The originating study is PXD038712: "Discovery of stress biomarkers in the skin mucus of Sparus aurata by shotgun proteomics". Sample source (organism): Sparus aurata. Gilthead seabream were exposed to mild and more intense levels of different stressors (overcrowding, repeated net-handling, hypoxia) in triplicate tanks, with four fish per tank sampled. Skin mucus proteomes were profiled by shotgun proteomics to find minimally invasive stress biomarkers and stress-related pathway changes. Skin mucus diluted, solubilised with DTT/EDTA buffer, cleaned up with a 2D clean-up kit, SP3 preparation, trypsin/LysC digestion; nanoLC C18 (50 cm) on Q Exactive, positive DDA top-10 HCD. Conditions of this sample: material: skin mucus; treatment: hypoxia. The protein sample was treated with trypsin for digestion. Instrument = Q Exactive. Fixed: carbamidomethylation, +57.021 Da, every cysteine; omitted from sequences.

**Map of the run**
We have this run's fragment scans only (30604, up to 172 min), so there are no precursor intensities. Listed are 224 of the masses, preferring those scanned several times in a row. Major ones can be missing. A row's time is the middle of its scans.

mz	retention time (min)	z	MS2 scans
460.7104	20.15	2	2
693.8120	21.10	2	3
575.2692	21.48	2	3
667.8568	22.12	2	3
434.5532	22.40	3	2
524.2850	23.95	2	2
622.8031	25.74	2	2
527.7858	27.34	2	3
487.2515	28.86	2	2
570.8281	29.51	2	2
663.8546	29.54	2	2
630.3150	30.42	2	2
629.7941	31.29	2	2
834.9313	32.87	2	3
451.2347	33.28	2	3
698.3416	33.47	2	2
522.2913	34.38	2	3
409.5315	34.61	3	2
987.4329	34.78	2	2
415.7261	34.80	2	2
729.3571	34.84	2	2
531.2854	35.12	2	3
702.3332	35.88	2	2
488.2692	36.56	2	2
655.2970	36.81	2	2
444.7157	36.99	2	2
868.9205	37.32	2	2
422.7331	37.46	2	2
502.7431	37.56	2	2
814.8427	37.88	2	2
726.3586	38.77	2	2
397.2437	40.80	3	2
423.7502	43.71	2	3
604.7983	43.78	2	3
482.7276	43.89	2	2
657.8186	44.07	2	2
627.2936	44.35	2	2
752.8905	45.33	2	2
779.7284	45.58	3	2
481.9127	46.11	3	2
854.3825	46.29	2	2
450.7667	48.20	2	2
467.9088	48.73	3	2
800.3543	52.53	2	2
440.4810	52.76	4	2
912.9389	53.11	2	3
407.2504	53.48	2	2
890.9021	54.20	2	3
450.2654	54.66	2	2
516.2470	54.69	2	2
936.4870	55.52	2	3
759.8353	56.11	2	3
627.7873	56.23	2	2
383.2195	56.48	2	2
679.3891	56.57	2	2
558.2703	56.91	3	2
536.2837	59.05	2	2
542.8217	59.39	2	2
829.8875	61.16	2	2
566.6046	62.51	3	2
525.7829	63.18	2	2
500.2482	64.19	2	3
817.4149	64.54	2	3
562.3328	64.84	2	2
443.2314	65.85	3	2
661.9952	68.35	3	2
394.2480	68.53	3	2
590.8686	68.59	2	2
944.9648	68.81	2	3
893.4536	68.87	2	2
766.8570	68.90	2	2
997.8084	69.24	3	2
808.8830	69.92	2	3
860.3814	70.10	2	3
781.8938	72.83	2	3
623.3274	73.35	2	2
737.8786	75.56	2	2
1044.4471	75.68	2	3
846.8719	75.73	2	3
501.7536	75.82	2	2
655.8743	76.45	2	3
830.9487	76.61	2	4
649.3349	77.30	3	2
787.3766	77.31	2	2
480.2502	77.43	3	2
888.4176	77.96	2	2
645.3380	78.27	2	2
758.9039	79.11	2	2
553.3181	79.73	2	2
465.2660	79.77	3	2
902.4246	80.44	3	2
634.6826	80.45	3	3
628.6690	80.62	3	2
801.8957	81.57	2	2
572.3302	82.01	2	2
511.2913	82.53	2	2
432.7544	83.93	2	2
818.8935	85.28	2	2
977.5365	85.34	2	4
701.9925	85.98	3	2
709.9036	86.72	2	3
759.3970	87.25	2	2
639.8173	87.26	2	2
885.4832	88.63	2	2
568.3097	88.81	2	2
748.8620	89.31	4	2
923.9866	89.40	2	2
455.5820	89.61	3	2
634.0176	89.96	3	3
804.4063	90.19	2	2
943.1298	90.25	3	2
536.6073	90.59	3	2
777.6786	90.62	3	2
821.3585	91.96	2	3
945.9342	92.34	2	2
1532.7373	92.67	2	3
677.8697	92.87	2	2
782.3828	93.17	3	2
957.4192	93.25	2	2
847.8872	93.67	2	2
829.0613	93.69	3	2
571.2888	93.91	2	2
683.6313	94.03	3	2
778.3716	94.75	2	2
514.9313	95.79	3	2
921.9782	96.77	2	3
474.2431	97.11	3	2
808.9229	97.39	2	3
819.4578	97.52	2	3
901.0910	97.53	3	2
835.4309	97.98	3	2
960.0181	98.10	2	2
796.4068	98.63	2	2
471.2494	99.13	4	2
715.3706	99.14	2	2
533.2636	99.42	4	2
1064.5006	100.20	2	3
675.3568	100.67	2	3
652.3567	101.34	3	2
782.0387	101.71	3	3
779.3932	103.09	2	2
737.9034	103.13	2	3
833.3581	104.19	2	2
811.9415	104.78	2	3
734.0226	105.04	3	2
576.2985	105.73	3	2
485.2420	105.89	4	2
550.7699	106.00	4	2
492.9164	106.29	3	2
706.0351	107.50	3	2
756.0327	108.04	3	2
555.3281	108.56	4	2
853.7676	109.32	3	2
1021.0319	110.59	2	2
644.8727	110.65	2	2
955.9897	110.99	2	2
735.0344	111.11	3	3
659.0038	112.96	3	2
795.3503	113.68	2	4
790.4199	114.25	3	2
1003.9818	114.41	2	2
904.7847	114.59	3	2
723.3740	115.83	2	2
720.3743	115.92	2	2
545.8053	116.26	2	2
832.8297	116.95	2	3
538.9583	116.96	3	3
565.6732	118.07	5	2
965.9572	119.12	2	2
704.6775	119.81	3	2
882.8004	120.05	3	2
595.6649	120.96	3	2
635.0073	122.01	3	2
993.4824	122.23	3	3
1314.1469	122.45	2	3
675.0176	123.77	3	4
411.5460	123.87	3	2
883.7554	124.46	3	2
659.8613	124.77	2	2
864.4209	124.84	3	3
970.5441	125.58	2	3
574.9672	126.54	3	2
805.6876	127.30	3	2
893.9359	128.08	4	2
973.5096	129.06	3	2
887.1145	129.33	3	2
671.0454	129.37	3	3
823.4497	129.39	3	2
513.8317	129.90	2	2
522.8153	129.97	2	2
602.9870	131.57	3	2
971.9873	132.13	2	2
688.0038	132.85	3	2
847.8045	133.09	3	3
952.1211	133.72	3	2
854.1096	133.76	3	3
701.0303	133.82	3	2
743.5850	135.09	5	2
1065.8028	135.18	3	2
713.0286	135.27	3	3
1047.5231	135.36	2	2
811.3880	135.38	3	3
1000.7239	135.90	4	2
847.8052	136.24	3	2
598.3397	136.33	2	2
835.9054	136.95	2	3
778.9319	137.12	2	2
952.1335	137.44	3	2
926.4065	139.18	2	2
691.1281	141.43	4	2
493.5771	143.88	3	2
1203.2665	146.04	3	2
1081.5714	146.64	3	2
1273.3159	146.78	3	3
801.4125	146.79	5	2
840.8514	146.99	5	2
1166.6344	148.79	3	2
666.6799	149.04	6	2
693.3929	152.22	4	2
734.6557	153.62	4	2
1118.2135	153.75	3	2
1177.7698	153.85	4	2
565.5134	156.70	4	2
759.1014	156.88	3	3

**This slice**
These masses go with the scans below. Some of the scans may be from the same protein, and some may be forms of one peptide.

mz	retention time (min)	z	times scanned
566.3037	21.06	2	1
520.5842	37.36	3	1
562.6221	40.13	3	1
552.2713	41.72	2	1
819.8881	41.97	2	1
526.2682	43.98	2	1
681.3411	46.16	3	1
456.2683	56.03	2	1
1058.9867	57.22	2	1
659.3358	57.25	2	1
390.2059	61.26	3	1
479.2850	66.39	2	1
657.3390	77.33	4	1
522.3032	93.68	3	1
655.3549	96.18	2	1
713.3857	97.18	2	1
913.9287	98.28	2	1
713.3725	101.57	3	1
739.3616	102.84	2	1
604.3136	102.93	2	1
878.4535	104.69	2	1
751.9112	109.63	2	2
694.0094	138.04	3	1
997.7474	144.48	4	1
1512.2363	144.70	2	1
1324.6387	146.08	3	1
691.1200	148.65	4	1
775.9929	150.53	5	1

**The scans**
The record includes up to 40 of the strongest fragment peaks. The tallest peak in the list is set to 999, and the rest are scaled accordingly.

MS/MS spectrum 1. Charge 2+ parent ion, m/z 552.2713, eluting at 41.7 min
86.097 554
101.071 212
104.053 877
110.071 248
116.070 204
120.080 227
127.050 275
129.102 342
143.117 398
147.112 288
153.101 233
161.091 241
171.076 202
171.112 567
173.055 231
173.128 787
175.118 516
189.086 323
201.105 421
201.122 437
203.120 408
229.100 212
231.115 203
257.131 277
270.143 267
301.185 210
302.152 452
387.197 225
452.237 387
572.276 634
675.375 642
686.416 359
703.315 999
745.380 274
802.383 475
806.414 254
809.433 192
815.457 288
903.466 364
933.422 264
Peak labels: 101.071 = imm. Q, 104.053 = imm. M, 143.117 = a2, 153.101 = b2-H2O, 171.112 = b2, 175.118 = y1, 302.152 = b3, 387.197 = y3, 572.276 = y5, 703.315 = y6, 802.383 = y7, 933.422 = y8
Interpretation: VAMVMGQPDR
Confidence in the match: 0.99

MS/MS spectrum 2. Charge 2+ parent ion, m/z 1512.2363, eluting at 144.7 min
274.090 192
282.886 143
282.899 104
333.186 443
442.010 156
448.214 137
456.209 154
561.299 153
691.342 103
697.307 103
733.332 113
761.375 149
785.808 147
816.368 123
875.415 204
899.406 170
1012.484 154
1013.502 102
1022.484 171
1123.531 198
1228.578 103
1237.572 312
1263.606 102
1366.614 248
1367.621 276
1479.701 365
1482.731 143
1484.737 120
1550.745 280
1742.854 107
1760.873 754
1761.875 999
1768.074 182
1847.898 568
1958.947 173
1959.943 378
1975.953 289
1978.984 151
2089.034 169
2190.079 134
Peak labels: 333.186 = y3, 448.214 = y4, 456.209 = b5-H2O, 561.299 = y5, 733.332 = b8, 761.375 = y7, 816.368 = b9-H2O, 875.415 = y8, 1022.484 = y9, 1123.531 = y10, 1237.572 = y11, 1263.606 = b13, 1366.614 = y12, 1367.621 = y12 iso1, 1479.701 = y13, 1550.745 = y14, 1742.854 = y16-H2O, 1760.873 = y16, 1761.875 = y16 iso1, 1847.898 = y17, 1958.947 = y18-NH3, 1959.943 = y18-NH3 iso1, 1975.953 = y18, 2089.034 = y19, 2190.079 = y20
Interpretation: DGVTTTGTTTLQSPLALENTFNAELDASR
Confidence in the match: 0.90

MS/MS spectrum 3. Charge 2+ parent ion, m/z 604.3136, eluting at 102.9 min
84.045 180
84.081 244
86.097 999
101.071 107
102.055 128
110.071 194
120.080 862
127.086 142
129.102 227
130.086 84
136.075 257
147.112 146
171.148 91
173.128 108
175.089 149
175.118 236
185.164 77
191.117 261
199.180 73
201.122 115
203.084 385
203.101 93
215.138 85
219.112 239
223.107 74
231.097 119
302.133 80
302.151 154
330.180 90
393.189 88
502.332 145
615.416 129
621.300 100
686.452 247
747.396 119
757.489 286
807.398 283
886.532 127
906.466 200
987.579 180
Peak labels: 86.097 = imm. L/I, 175.089 = a2, 175.118 = y1, 203.084 = b2, 302.151 = b3, 393.189 = y3, 621.300 = y5, 807.398 = y7, 906.466 = y8
Interpretation: AMVVSVIDSMR
Confidence in the match: 0.99
Apparently also in the isolation window: FATEAAITILR [z=2] - 219.112 = b2, 502.332 = y4, 615.416 = y5, 686.452 = y6, 757.489 = y7, 886.532 = y8, 987.579 = y9

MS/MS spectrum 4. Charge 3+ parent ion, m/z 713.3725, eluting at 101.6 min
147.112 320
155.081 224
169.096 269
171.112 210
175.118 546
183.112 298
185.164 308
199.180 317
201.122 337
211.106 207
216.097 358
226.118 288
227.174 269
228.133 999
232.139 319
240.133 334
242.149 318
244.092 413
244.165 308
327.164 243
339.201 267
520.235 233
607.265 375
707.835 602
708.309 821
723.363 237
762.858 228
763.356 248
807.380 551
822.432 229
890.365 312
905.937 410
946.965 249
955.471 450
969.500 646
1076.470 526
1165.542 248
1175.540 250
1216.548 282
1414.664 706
Peak labels: 175.118 = y1, 211.106 = b2-NH3, 228.133 = b2, 232.139 = y2, 240.133 = int(PAA), 242.149 = int(AAV), 339.201 = int(LQP), 707.835 = y13^2, 762.858 = y14-H2O^2, 763.356 = y14-NH3^2, 890.365 = y7, 1076.470 = y9, 1175.540 = y10, 1414.664 = y13
Interpretation: LNVGVLQPAAVSVYEHNDGR
Confidence in the match: 0.90

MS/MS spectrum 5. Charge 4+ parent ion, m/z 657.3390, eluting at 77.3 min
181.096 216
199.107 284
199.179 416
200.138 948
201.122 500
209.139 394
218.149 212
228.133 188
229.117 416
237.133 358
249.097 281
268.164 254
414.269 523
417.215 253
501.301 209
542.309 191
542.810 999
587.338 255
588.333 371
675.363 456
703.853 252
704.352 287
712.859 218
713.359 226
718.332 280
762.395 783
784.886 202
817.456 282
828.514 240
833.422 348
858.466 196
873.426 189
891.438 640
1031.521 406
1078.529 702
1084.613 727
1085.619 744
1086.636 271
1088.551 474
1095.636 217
Peak labels: 200.138 = y2-H2O, 201.122 = y2-NH3, 218.149 = y2, 249.097 = b2-NH3, 268.164 = int(PVA), 414.269 = y4, 501.301 = y5, 588.333 = y6, 675.363 = y7, 703.853 = b13-H2O^2, 704.352 = b13-NH3^2, 712.859 = b13^2, 713.359 = b13^2 iso1, 762.395 = y8, 833.422 = y24^3, 873.426 = y9-H2O, 891.438 = y9, 1088.551 = y11-NH3
Interpretation: QHTVTFKPDAAVEPTIESSSSPVAK
Confidence in the match: 0.90

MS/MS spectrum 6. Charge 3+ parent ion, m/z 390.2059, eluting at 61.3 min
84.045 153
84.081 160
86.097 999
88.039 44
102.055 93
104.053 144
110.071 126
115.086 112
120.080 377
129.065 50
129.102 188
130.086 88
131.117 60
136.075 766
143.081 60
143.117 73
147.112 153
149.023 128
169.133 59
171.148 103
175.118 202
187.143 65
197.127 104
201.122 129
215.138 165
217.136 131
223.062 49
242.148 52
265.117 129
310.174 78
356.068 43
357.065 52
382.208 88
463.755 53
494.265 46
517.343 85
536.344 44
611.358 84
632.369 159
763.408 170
Peak labels: 84.045 = imm. E-H2O, 84.081 = imm. K-NH3, 86.097 = imm. L/I, 88.039 = imm. D, 102.055 = imm. E, 104.053 = imm. M, 136.075 = imm. Y, 175.118 = y1, 187.143 = int(TL-CO), 197.127 = int(TL-H2O), 215.138 = int(TL), 265.117 = a2, 382.208 = y6^2, 494.265 = y8-H2O^2, 517.343 = y4, 632.369 = y5, 763.408 = y6
Interpretation: YEIMDTLKR
Confidence in the match: 0.99

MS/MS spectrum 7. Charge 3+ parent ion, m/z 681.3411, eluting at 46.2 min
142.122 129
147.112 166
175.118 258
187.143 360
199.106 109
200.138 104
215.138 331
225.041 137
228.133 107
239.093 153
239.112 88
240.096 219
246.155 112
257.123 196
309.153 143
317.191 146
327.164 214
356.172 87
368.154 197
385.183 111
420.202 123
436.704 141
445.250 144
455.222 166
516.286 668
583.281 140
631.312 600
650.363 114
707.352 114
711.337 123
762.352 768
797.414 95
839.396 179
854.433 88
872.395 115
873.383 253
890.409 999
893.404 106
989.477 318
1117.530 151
Peak labels: 175.118 = y1, 187.143 = a2, 199.106 = int(TP), 200.138 = int(QV-CO), 215.138 = b2, 228.133 = int(QV), 246.155 = y2, 257.123 = int(QQ), 309.153 = int(PTQ-H2O), 317.191 = y3, 327.164 = int(PTQ), 385.183 = int(QQQ), 436.704 = y8-H2O^2, 445.250 = y4, 455.222 = int(PTQQ), 516.286 = y5, 583.281 = int(PTQQQ), 631.312 = y6, 711.337 = int(PTQQQQ), 762.352 = y7, 797.414 = b7, 872.395 = y8-H2O, 873.383 = y8-NH3, 890.409 = y8, 989.477 = y9, 1117.530 = y10
Interpretation: ITPTQQQQQVQMDAQAAR
Confidence in the match: 0.99

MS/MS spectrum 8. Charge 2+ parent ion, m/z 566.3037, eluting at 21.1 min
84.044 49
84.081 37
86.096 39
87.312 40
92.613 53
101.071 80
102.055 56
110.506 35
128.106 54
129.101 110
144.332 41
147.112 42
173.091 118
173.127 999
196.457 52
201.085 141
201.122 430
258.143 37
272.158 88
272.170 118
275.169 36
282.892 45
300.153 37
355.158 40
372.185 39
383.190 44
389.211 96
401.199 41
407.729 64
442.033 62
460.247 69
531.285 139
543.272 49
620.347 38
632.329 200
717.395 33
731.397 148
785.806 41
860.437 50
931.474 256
Peak labels: 84.044 = imm. E-H2O, 84.081 = imm. K-NH3, 101.071 = imm. Q, 102.055 = imm. E, 129.101 = y1-H2O, 147.112 = y1, 173.091 = int(TA), 173.127 = a2, 201.085 = int(AE), 201.122 = b2, 258.143 = y2-NH3, 272.158 = b3, 275.169 = y2, 300.153 = int(VAE), 372.185 = y3-NH3, 383.190 = b4-H2O, 389.211 = y3, 401.199 = b4, 460.247 = y4, 531.285 = y5, 632.329 = y6, 731.397 = y7, 860.437 = y8, 931.474 = y9
Interpretation: TVAEVTAANQK
Confidence in the match: 0.99

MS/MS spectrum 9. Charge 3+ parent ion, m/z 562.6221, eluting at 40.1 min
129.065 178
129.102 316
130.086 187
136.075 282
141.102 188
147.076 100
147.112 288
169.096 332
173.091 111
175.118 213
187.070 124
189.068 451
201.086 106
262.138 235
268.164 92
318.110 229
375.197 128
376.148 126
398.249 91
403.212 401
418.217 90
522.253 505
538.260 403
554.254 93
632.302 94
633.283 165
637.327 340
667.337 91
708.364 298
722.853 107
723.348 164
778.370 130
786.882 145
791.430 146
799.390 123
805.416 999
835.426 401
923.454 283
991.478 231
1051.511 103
Peak labels: 129.102 = y1-H2O, 130.086 = y1-NH3, 136.075 = imm. Y, 147.112 = y1, 262.138 = y2, 376.148 = int(PYD), 398.249 = b3, 522.253 = y4, 632.302 = y5-H2O, 633.283 = y5-NH3, 722.853 = y12^2, 723.348 = y12^2 iso1, 778.370 = y13-NH3^2, 786.882 = y13^2, 923.454 = b8
Interpretation: IQRPPEDSIQPYDK
Confidence in the match: 0.99
Apparently also in the isolation window: MGEPAVYAER [z=2] - 175.118 = y1, 189.068 = b2, 318.110 = b3, 375.197 = y3, 538.260 = y4, 637.327 = y5, 708.364 = y6, 805.416 = y7, 991.478 = y9

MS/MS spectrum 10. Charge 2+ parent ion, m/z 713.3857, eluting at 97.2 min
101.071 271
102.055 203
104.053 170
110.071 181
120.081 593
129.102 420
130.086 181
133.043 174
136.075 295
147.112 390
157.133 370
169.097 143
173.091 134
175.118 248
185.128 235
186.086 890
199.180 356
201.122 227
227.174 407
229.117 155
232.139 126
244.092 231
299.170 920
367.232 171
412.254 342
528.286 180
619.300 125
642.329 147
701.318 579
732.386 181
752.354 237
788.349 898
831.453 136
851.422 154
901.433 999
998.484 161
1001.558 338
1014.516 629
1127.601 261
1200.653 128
Peak labels: 102.055 = imm. E, 175.118 = y1, 186.086 = b2, 199.180 = int(LL-CO), 201.122 = int(LS), 227.174 = int(LL), 232.139 = y2, 244.092 = int(EN), 299.170 = b3, 412.254 = b4, 701.318 = y6, 788.349 = y7, 901.433 = y8, 1014.516 = y9, 1127.601 = y10
Interpretation: ANLLLLSPENEGR
Confidence in the match: 0.99

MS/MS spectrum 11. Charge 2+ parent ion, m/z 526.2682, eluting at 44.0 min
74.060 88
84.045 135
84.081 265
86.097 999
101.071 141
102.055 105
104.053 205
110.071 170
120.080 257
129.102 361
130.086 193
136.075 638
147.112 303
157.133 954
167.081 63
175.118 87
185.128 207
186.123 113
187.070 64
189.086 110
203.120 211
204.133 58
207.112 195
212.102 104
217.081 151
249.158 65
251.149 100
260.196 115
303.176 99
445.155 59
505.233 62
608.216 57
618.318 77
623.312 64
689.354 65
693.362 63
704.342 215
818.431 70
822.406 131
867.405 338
Peak labels: 84.045 = imm. E-H2O, 84.081 = imm. K-NH3, 86.097 = imm. L/I, 102.055 = imm. E, 129.102 = y1-H2O, 130.086 = y1-NH3, 136.075 = imm. Y, 147.112 = y1, 157.133 = a2, 185.128 = b2, 187.070 = int(GE), 260.196 = y2, 445.155 = int(GEEE), 704.342 = y6, 867.405 = y7
Interpretation: AIYGEEEIK
Confidence in the match: 0.99

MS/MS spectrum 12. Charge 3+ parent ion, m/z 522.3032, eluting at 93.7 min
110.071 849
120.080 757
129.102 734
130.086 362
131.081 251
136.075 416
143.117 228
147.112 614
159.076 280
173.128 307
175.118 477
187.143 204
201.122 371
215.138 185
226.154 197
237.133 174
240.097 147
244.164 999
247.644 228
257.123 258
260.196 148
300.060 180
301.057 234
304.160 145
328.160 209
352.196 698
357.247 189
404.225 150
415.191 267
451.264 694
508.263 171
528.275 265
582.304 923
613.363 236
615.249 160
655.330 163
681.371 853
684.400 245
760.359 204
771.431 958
Peak labels: 110.071 = imm. H, 129.102 = y1-H2O, 130.086 = y1-NH3, 131.081 = int(SA-CO), 147.112 = y1, 159.076 = int(SA), 173.128 = int(IS-CO), 187.143 = a2, 201.122 = int(IS), 215.138 = b2, 226.154 = y2-H2O, 237.133 = int(HV), 244.164 = y2, 257.123 = int(QQ), 328.160 = int(AQQ), 352.196 = b3, 357.247 = y3, 415.191 = int(SAQQ), 451.264 = b4, 582.304 = b5, 613.363 = y5, 681.371 = b6, 684.400 = y6, 771.431 = y7
Interpretation: TLHVMVISAQQLPK
Confidence in the match: 0.99

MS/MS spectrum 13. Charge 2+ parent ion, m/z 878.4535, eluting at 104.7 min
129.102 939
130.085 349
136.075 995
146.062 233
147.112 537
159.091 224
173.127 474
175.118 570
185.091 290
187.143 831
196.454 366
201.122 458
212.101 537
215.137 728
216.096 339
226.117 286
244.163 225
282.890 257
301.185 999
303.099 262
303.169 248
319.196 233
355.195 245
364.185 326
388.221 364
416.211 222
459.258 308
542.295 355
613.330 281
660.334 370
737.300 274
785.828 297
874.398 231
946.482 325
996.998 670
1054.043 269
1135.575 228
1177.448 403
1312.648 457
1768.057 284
Peak labels: 129.102 = y1-H2O, 130.085 = y1-NH3, 147.112 = y1, 187.143 = a2, 212.101 = int(GGP), 215.137 = b2, 216.096 = int(SAG), 301.185 = y3, 355.195 = b4-H2O, 416.211 = y4, 660.334 = y6, 1312.648 = y13
Interpretation: TLASAGGPDNLVMLDPGK
Confidence in the match: 0.90

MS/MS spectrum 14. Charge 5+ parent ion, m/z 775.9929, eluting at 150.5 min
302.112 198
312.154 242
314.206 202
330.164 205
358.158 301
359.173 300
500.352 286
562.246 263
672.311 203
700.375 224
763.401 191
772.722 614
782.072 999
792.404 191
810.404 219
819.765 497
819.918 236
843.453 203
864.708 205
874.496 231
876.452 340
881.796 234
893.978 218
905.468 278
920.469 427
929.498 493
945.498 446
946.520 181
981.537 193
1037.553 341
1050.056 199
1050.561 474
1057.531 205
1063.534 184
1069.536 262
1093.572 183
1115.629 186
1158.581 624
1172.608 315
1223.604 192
Peak labels: 359.173 = b3, 500.352 = y4, 562.246 = int(PFTTD), 672.311 = b7, 700.375 = y19^3, 782.072 = y22^3, 819.765 = y23^3, 819.918 = y15^2, 874.496 = y8, 876.452 = y16^2, 881.796 = y24^3, 1037.553 = y9, 1050.056 = y19^2, 1050.561 = y19^2 iso1, 1093.572 = y20^2, 1172.608 = y22^2
Interpretation: NLMANGAPFTTDWLGTSPLHLAAQHGHYSTADVLLR
Confidence in the match: 0.90

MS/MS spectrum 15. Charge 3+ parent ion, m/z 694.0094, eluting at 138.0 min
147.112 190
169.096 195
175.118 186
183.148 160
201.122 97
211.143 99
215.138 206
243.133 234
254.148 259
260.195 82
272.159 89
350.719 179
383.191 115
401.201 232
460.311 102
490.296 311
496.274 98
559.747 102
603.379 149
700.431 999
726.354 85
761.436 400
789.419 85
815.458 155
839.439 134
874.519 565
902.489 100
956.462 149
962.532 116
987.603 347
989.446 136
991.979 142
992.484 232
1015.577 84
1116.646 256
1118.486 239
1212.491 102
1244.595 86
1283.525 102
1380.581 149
Peak labels: 169.096 = b2, 175.118 = y1, 183.148 = int(PI-CO), 211.143 = int(PI), 215.138 = int(IT), 350.719 = y6^2, 490.296 = y4, 559.747 = b10^2, 603.379 = y5, 700.431 = y6, 815.458 = y7, 956.462 = y16^2, 962.532 = y8, 989.446 = b9, 991.979 = y17^2, 992.484 = y17^2 iso1, 1118.486 = b10, 1380.581 = b12
Interpretation: PAFMREEGAEFDPITLTR
Confidence in the match: 0.99

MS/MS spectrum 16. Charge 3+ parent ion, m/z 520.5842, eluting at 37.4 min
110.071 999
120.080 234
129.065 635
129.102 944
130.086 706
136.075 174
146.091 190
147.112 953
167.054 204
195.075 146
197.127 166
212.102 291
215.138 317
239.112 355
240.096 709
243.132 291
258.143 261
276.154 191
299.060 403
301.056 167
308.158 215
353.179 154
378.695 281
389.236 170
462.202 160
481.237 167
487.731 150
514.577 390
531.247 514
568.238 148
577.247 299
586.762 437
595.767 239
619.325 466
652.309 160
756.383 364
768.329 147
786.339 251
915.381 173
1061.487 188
Peak labels: 110.071 = imm. H, 129.102 = y1-H2O, 130.086 = y1-NH3, 147.112 = y1, 215.138 = int(LE-CO), 239.112 = b2-H2O, 240.096 = b2-NH3, 243.132 = int(LE), 258.143 = y2-H2O, 276.154 = y2, 353.179 = b3-NH3, 378.695 = y6^2, 389.236 = y3, 462.202 = b8-H2O^2, 481.237 = b4-H2O, 487.731 = y8^2, 514.577 = p-H2O^3, 531.247 = y9^2, 577.247 = b10-H2O^2, 586.762 = y10-H2O^2, 595.767 = y10^2, 619.325 = y5, 652.309 = y11^2, 756.383 = y6, 786.339 = b7-H2O, 1061.487 = y9
Interpretation: QQLESSMHTELEK
Confidence in the match: 0.99

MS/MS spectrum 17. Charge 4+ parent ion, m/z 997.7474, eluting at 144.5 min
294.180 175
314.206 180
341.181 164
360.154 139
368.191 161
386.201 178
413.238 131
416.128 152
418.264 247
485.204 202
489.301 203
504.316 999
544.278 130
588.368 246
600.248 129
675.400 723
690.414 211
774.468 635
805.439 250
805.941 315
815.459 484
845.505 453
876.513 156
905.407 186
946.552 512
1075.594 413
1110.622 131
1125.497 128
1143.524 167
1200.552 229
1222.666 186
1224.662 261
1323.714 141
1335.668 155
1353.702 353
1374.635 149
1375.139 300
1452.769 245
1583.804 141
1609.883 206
Peak labels: 314.206 = int(LSL), 368.191 = b4-H2O, 386.201 = b4, 418.264 = y4, 489.301 = y5, 588.368 = y6, 675.400 = y7, 774.468 = y8, 845.505 = y9, 946.552 = y10, 1075.594 = y11, 1222.666 = y12, 1323.714 = y13, 1374.635 = b26-H2O^2, 1375.139 = b26-NH3^2
Interpretation: LANSLSLENPHIEGTHDSTISMSTETFETAVSVATVAK
Confidence in the match: 0.90

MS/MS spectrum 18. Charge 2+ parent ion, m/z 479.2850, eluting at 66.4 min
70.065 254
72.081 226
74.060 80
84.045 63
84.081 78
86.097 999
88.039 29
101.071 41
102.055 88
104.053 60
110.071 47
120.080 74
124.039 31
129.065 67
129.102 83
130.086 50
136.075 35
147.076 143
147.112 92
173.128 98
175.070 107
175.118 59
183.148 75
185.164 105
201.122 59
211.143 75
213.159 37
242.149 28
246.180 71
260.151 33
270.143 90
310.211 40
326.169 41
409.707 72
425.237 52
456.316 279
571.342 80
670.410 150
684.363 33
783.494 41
Peak labels: 70.065 = imm. P, 72.081 = imm. V, 84.081 = imm. K-NH3, 86.097 = imm. L/I, 88.039 = imm. D, 129.102 = y1-H2O, 130.086 = y1-NH3, 147.076 = a2, 147.112 = y1, 173.128 = int(SI-CO), 175.070 = b2, 183.148 = int(PL-CO), 185.164 = int(IV-CO), 201.122 = int(SI), 211.143 = int(PL), 213.159 = int(IV), 246.180 = y2, 270.143 = b3-H2O, 310.211 = int(PLV), 326.169 = int(DPL), 425.237 = int(IVDP), 456.316 = y4, 571.342 = y5, 670.410 = y6, 783.494 = y7
Interpretation: SSIVDPLVK
Confidence in the match: 0.99

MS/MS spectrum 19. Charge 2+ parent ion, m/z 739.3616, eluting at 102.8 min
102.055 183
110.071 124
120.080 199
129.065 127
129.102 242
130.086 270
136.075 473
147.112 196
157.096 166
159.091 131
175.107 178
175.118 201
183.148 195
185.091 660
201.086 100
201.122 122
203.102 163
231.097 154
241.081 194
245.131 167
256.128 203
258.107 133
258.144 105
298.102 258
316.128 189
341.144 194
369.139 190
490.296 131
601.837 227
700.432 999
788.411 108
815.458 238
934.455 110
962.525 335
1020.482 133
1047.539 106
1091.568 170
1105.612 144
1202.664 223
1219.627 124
Against scan 15, the neutral mass is about 602.30 Da lighter. Shared peaks include scan 15's y1, y4, y6, y7 and y8.
Peak labels: 102.055 = a1, 120.080 = imm. F, 175.118 = y1, 231.097 = a2, 241.081 = b2-H2O, 258.107 = int(EGA), 298.102 = b3-H2O, 369.139 = b4-H2O, 490.296 = y4, 700.432 = y6, 815.458 = y7, 962.525 = y8, 1091.568 = y9, 1219.627 = y11
Interpretation: EEGAEFDPITLTR
Confidence in the match: 0.99

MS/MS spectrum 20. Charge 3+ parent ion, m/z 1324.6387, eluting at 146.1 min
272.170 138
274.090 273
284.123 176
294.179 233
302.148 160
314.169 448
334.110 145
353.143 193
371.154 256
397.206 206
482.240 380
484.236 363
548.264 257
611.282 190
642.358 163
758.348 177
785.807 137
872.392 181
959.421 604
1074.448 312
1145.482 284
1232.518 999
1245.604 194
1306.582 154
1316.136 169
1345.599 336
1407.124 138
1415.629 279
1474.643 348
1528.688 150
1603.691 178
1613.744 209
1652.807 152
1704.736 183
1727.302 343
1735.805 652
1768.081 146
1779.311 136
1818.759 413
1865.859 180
Peak labels: 294.179 = y2, 302.148 = int(PFG), 314.169 = b3, 397.206 = b4-H2O, 482.240 = y4, 484.236 = b5-H2O, 611.282 = y5, 642.358 = int(PFGLNI), 758.348 = y6, 872.392 = y7, 959.421 = y8, 1074.448 = y9, 1145.482 = y10, 1232.518 = y11, 1345.599 = y12, 1474.643 = y13, 1528.688 = y28^2, 1603.691 = y14, 1613.744 = y30^2, 1704.736 = y15, 1727.302 = y32-NH3^2, 1735.805 = y32^2, 1779.311 = y33^2, 1818.759 = y16
Interpretation: IEATSPFGLNIALEHTGMTGINTEEISADSNFEGMFK
Confidence in the match: 0.90

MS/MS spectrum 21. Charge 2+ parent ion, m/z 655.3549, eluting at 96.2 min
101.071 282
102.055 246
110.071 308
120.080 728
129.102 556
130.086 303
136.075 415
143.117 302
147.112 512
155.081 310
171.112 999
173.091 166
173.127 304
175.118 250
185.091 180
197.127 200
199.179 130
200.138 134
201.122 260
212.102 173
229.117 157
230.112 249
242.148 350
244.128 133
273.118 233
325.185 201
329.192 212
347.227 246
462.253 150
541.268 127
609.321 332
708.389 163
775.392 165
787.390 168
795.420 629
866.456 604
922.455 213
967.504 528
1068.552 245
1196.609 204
Peak labels: 120.080 = imm. F, 129.102 = y1-H2O, 130.086 = y1-NH3, 143.117 = a2, 147.112 = y1, 155.081 = int(AT-H2O), 171.112 = b2, 173.091 = int(AT), 173.127 = int(SL-CO), 201.122 = int(SL), 212.102 = int(GAT-H2O), 230.112 = int(GAT), 242.148 = b3, 325.185 = b4-H2O, 347.227 = y3, 462.253 = y4, 609.321 = y5, 708.389 = y6, 795.420 = y7, 866.456 = y8, 967.504 = y9, 1068.552 = y10, 1196.609 = y12
Interpretation: LGATTASVFDSLK
Confidence in the match: 0.99

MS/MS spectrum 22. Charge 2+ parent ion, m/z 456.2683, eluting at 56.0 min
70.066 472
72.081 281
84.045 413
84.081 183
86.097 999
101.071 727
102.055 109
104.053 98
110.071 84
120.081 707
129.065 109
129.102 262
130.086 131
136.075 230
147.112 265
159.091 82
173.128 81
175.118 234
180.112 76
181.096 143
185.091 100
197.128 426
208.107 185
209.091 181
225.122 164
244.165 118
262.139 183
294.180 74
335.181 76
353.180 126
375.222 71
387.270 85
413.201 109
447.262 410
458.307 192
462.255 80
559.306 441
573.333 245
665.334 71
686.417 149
Peak labels: 70.066 = imm. P, 72.081 = imm. V, 84.045 = imm. Q-NH3, 86.097 = imm. L/I, 101.071 = a1, 175.118 = y1, 208.107 = b2-H2O, 209.091 = b2-NH3, 387.270 = y3, 447.262 = p-H2O^2, 458.307 = y4, 573.333 = y5, 686.417 = y6
Interpretation: QPIDALVR
Confidence in the match: 0.99

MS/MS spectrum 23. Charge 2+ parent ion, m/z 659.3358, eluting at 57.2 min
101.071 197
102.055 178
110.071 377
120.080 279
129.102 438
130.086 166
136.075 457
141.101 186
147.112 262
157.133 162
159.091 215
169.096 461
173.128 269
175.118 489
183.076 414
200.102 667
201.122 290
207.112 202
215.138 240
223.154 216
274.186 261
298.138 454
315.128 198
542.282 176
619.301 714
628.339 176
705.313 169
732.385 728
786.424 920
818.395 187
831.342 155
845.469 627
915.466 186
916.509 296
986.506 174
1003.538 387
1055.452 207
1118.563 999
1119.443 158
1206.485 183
Peak labels: 101.071 = imm. Q, 102.055 = imm. E, 173.128 = int(LS-CO), 175.118 = y1, 183.076 = b2-NH3, 200.102 = b2, 201.122 = int(LS), 274.186 = y2, 315.128 = b3, 619.301 = y5, 732.385 = y6, 845.469 = y7, 916.509 = y8, 986.506 = y9-NH3, 1003.538 = y9, 1118.563 = y10
Interpretation: AQDSALLSEEVR
Confidence in the match: 0.99

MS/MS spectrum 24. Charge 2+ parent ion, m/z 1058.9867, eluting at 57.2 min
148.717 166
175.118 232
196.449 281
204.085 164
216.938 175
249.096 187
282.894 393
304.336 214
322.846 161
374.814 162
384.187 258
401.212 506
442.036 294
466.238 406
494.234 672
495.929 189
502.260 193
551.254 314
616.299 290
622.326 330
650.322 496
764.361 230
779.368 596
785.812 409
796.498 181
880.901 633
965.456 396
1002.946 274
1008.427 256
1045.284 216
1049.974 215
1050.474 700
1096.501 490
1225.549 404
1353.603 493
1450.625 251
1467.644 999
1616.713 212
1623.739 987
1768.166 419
Peak labels: 175.118 = y1, 384.187 = y3-NH3, 401.212 = y3, 466.238 = a4, 494.234 = b4, 502.260 = y4, 551.254 = b5, 616.299 = y5, 622.326 = a6, 650.322 = b6, 764.361 = b7, 779.368 = y6, 880.901 = y15^2, 965.456 = y8, 1049.974 = p-H2O^2, 1050.474 = p-NH3^2, 1096.501 = y9, 1225.549 = y10, 1353.603 = y11, 1450.625 = y12-NH3, 1467.644 = y12, 1623.739 = y14
Interpretation: LNEHGVNQEMSVYNTPER
Confidence in the match: 0.99

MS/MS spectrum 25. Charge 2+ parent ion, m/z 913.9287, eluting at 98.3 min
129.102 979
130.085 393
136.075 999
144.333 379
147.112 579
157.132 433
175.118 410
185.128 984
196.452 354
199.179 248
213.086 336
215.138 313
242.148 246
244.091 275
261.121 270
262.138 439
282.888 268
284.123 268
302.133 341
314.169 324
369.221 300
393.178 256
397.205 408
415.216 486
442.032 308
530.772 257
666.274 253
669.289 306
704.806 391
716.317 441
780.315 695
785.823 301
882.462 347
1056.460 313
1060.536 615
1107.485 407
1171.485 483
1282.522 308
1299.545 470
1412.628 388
Peak labels: 129.102 = y1-H2O, 130.085 = y1-NH3, 136.075 = imm. Y, 147.112 = y1, 157.132 = a2, 185.128 = b2, 215.138 = int(TL), 242.148 = int(LQ), 244.091 = int(QD), 284.123 = int(AET-H2O), 302.133 = int(AET), 314.169 = b3, 397.205 = b4-H2O, 415.216 = b4, 666.274 = y5, 716.317 = y6-CH4SO, 780.315 = y6, 1056.460 = y8, 1107.485 = y9-CH4SO, 1171.485 = y9, 1282.522 = y10-NH3, 1299.545 = y10, 1412.628 = y11
Interpretation: IAETLQDYINNEEM[+15.9949]K
Confidence in the match: 0.99

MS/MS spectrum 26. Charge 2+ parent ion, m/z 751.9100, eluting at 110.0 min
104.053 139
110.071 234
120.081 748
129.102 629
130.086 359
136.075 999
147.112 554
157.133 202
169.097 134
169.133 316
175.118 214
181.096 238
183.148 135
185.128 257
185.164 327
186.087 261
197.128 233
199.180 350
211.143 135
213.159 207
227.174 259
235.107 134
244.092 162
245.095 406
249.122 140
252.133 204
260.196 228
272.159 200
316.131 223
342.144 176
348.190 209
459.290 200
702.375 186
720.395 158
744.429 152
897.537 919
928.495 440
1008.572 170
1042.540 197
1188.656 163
Peak labels: 120.081 = imm. F, 129.102 = y1-H2O, 130.086 = y1-NH3, 147.112 = y1, 199.180 = a2, 227.174 = b2, 260.196 = y2, 459.290 = y4, 702.375 = y6
Interpretation: LLEANFINEAQLK
Confidence in the match: 0.85
Could also be: IAYINPELALEEK, 0.10

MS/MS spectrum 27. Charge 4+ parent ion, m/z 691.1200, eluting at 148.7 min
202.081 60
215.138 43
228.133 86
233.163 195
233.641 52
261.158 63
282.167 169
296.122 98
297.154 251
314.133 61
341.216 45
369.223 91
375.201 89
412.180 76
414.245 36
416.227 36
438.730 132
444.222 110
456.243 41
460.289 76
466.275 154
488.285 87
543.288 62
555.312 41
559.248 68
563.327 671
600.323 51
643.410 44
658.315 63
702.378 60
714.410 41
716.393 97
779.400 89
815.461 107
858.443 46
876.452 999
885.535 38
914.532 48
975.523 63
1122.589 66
Peak labels: 202.081 = int(SN), 228.133 = int(NI), 233.163 = a2, 233.641 = y4^2, 261.158 = b2, 282.167 = y5^2, 296.122 = int(PSE-H2O), 297.154 = int(PAQ), 314.133 = int(PSE), 341.216 = int(IGGI), 369.223 = y3, 375.201 = b4, 412.180 = int(DPAQ), 438.730 = y8^2, 444.222 = int(PAQF), 460.289 = a5, 466.275 = y4, 488.285 = b5, 543.288 = int(PAQFV), 563.327 = y5, 716.393 = b7, 779.400 = y7, 815.461 = b8, 858.443 = y8-H2O, 876.452 = y8, 914.532 = b9, 975.523 = y9, 1122.589 = y10
Interpretation: FIGGIIDVVSNIDPAQFVPSEPPPPR
Confidence in the match: 0.99

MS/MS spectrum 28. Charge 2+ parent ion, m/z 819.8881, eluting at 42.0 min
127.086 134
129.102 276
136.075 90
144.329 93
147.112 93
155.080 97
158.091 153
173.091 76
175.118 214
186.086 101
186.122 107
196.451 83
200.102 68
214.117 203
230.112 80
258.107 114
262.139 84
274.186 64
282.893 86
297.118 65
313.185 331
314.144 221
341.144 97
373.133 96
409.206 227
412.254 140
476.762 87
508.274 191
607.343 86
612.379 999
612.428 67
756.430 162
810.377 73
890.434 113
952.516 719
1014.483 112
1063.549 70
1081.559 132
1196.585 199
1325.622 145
Peak labels: 158.091 = a2, 175.118 = y1, 186.086 = b2, 200.102 = int(AQ), 230.112 = int(QE-CO), 258.107 = int(QE), 274.186 = y2, 297.118 = b3-NH3, 314.144 = b3, 341.144 = int(PQD), 373.133 = int(QED), 476.762 = y8^2, 612.379 = y5, 952.516 = y8, 1063.549 = y9-H2O, 1081.559 = y9, 1196.585 = y10, 1325.622 = y11
Interpretation: NAQEDEPQDPQLVR
Confidence in the match: 0.99

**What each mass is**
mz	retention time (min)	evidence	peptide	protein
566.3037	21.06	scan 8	TVAEVTAANQK	apobb.1
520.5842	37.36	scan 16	QQLESSMHTELEK	UGP2
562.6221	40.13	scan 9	IQRPPEDSIQPYDK	UGP2
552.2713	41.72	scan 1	VAMVMGQPDR	Far upstream element-binding protein 3-like (A0A671TP45)
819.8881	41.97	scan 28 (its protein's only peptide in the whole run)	NAQEDEPQDPQLVR	pbx2 (rests on one peptide)
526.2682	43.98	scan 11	AIYGEEEIK	apobb.1
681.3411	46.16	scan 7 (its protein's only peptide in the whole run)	ITPTQQQQQVQMDAQAAR	TOLLIP (rests on one peptide)
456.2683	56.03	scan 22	QPIDALVR	apobb.1
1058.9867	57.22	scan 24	LNEHGVNQEMSVYNTPER	apobb.1
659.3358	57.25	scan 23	AQDSALLSEEVR	RNF20
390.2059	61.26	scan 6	YEIMDTLKR	apobb.1
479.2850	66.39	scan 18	SSIVDPLVK	PLCD1
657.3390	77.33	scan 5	QHTVTFKPDAAVEPTIESSSSPVAK	vrk3
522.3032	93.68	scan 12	TLHVMVISAQQLPK	PLCD1
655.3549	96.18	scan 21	LGATTASVFDSLK	apobb.1
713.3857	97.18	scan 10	ANLLLLSPENEGR	NRDC
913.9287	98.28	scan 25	IAETLQDYINNEEM[+15.9949]K	apobb.1
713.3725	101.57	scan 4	LNVGVLQPAAVSVYEHNDGR	a variant or close relative of Complement C3-like (A0A671XQY0)
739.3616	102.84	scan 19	EEGAEFDPITLTR	PLCD1
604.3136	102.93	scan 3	AMVVSVIDSMR	apobb.1
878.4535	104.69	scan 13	TLASAGGPDNLVMLDPGK	ADD1
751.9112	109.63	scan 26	LLEANFINEAQLK	apobb.1
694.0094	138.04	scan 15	PAFMREEGAEFDPITLTR	PLCD1
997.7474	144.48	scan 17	LANSLSLENPHIEGTHDSTISMSTETFETAVSVATVAK	apobb.1
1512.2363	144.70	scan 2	DGVTTTGTTTLQSPLALENTFNAELDASR	apobb.1
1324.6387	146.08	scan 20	IEATSPFGLNIALEHTGMTGINTEEISADSNFEGMFK	apobb.1
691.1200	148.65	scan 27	FIGGIIDVVSNIDPAQFVPSEPPPPR	capns1a
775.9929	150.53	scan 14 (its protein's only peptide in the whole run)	NLMANGAPFTTDWLGTSPLHLAAQHGHYSTADVLLR	gabpb2a (rests on one peptide)

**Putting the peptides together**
- Scans 2, 3, 6, 8, 11, 17, 20, 21, 22, 24, 25 and 26: 12 peptides of Vitellogenin domain-containing protein (apobb.1, A0A671W5I3). These scans cover residues 1373-1409, 1568-1596, 1664-1676, 1690-1698, 1848-1865, 1928-1942, 2047-2057, 2083-2091, 2123-2130, 3018-3030, 3047-3084 and 3278-3288 of its 3765 residues.
- Scans 9 and 16: 2 peptides of UTP--glucose-1-phosphate uridylyltransferase (UGP2, A0A671TX71). These scans cover residues 26-38 and 78-91 of its 508 residues.
- Scans 12, 15, 18 and 19: 4 peptides of Phosphoinositide phospholipase C (PLCD1, A0A671YCM3). These scans cover residues 621-638, 646-659 and 665-673 of its 774 residues.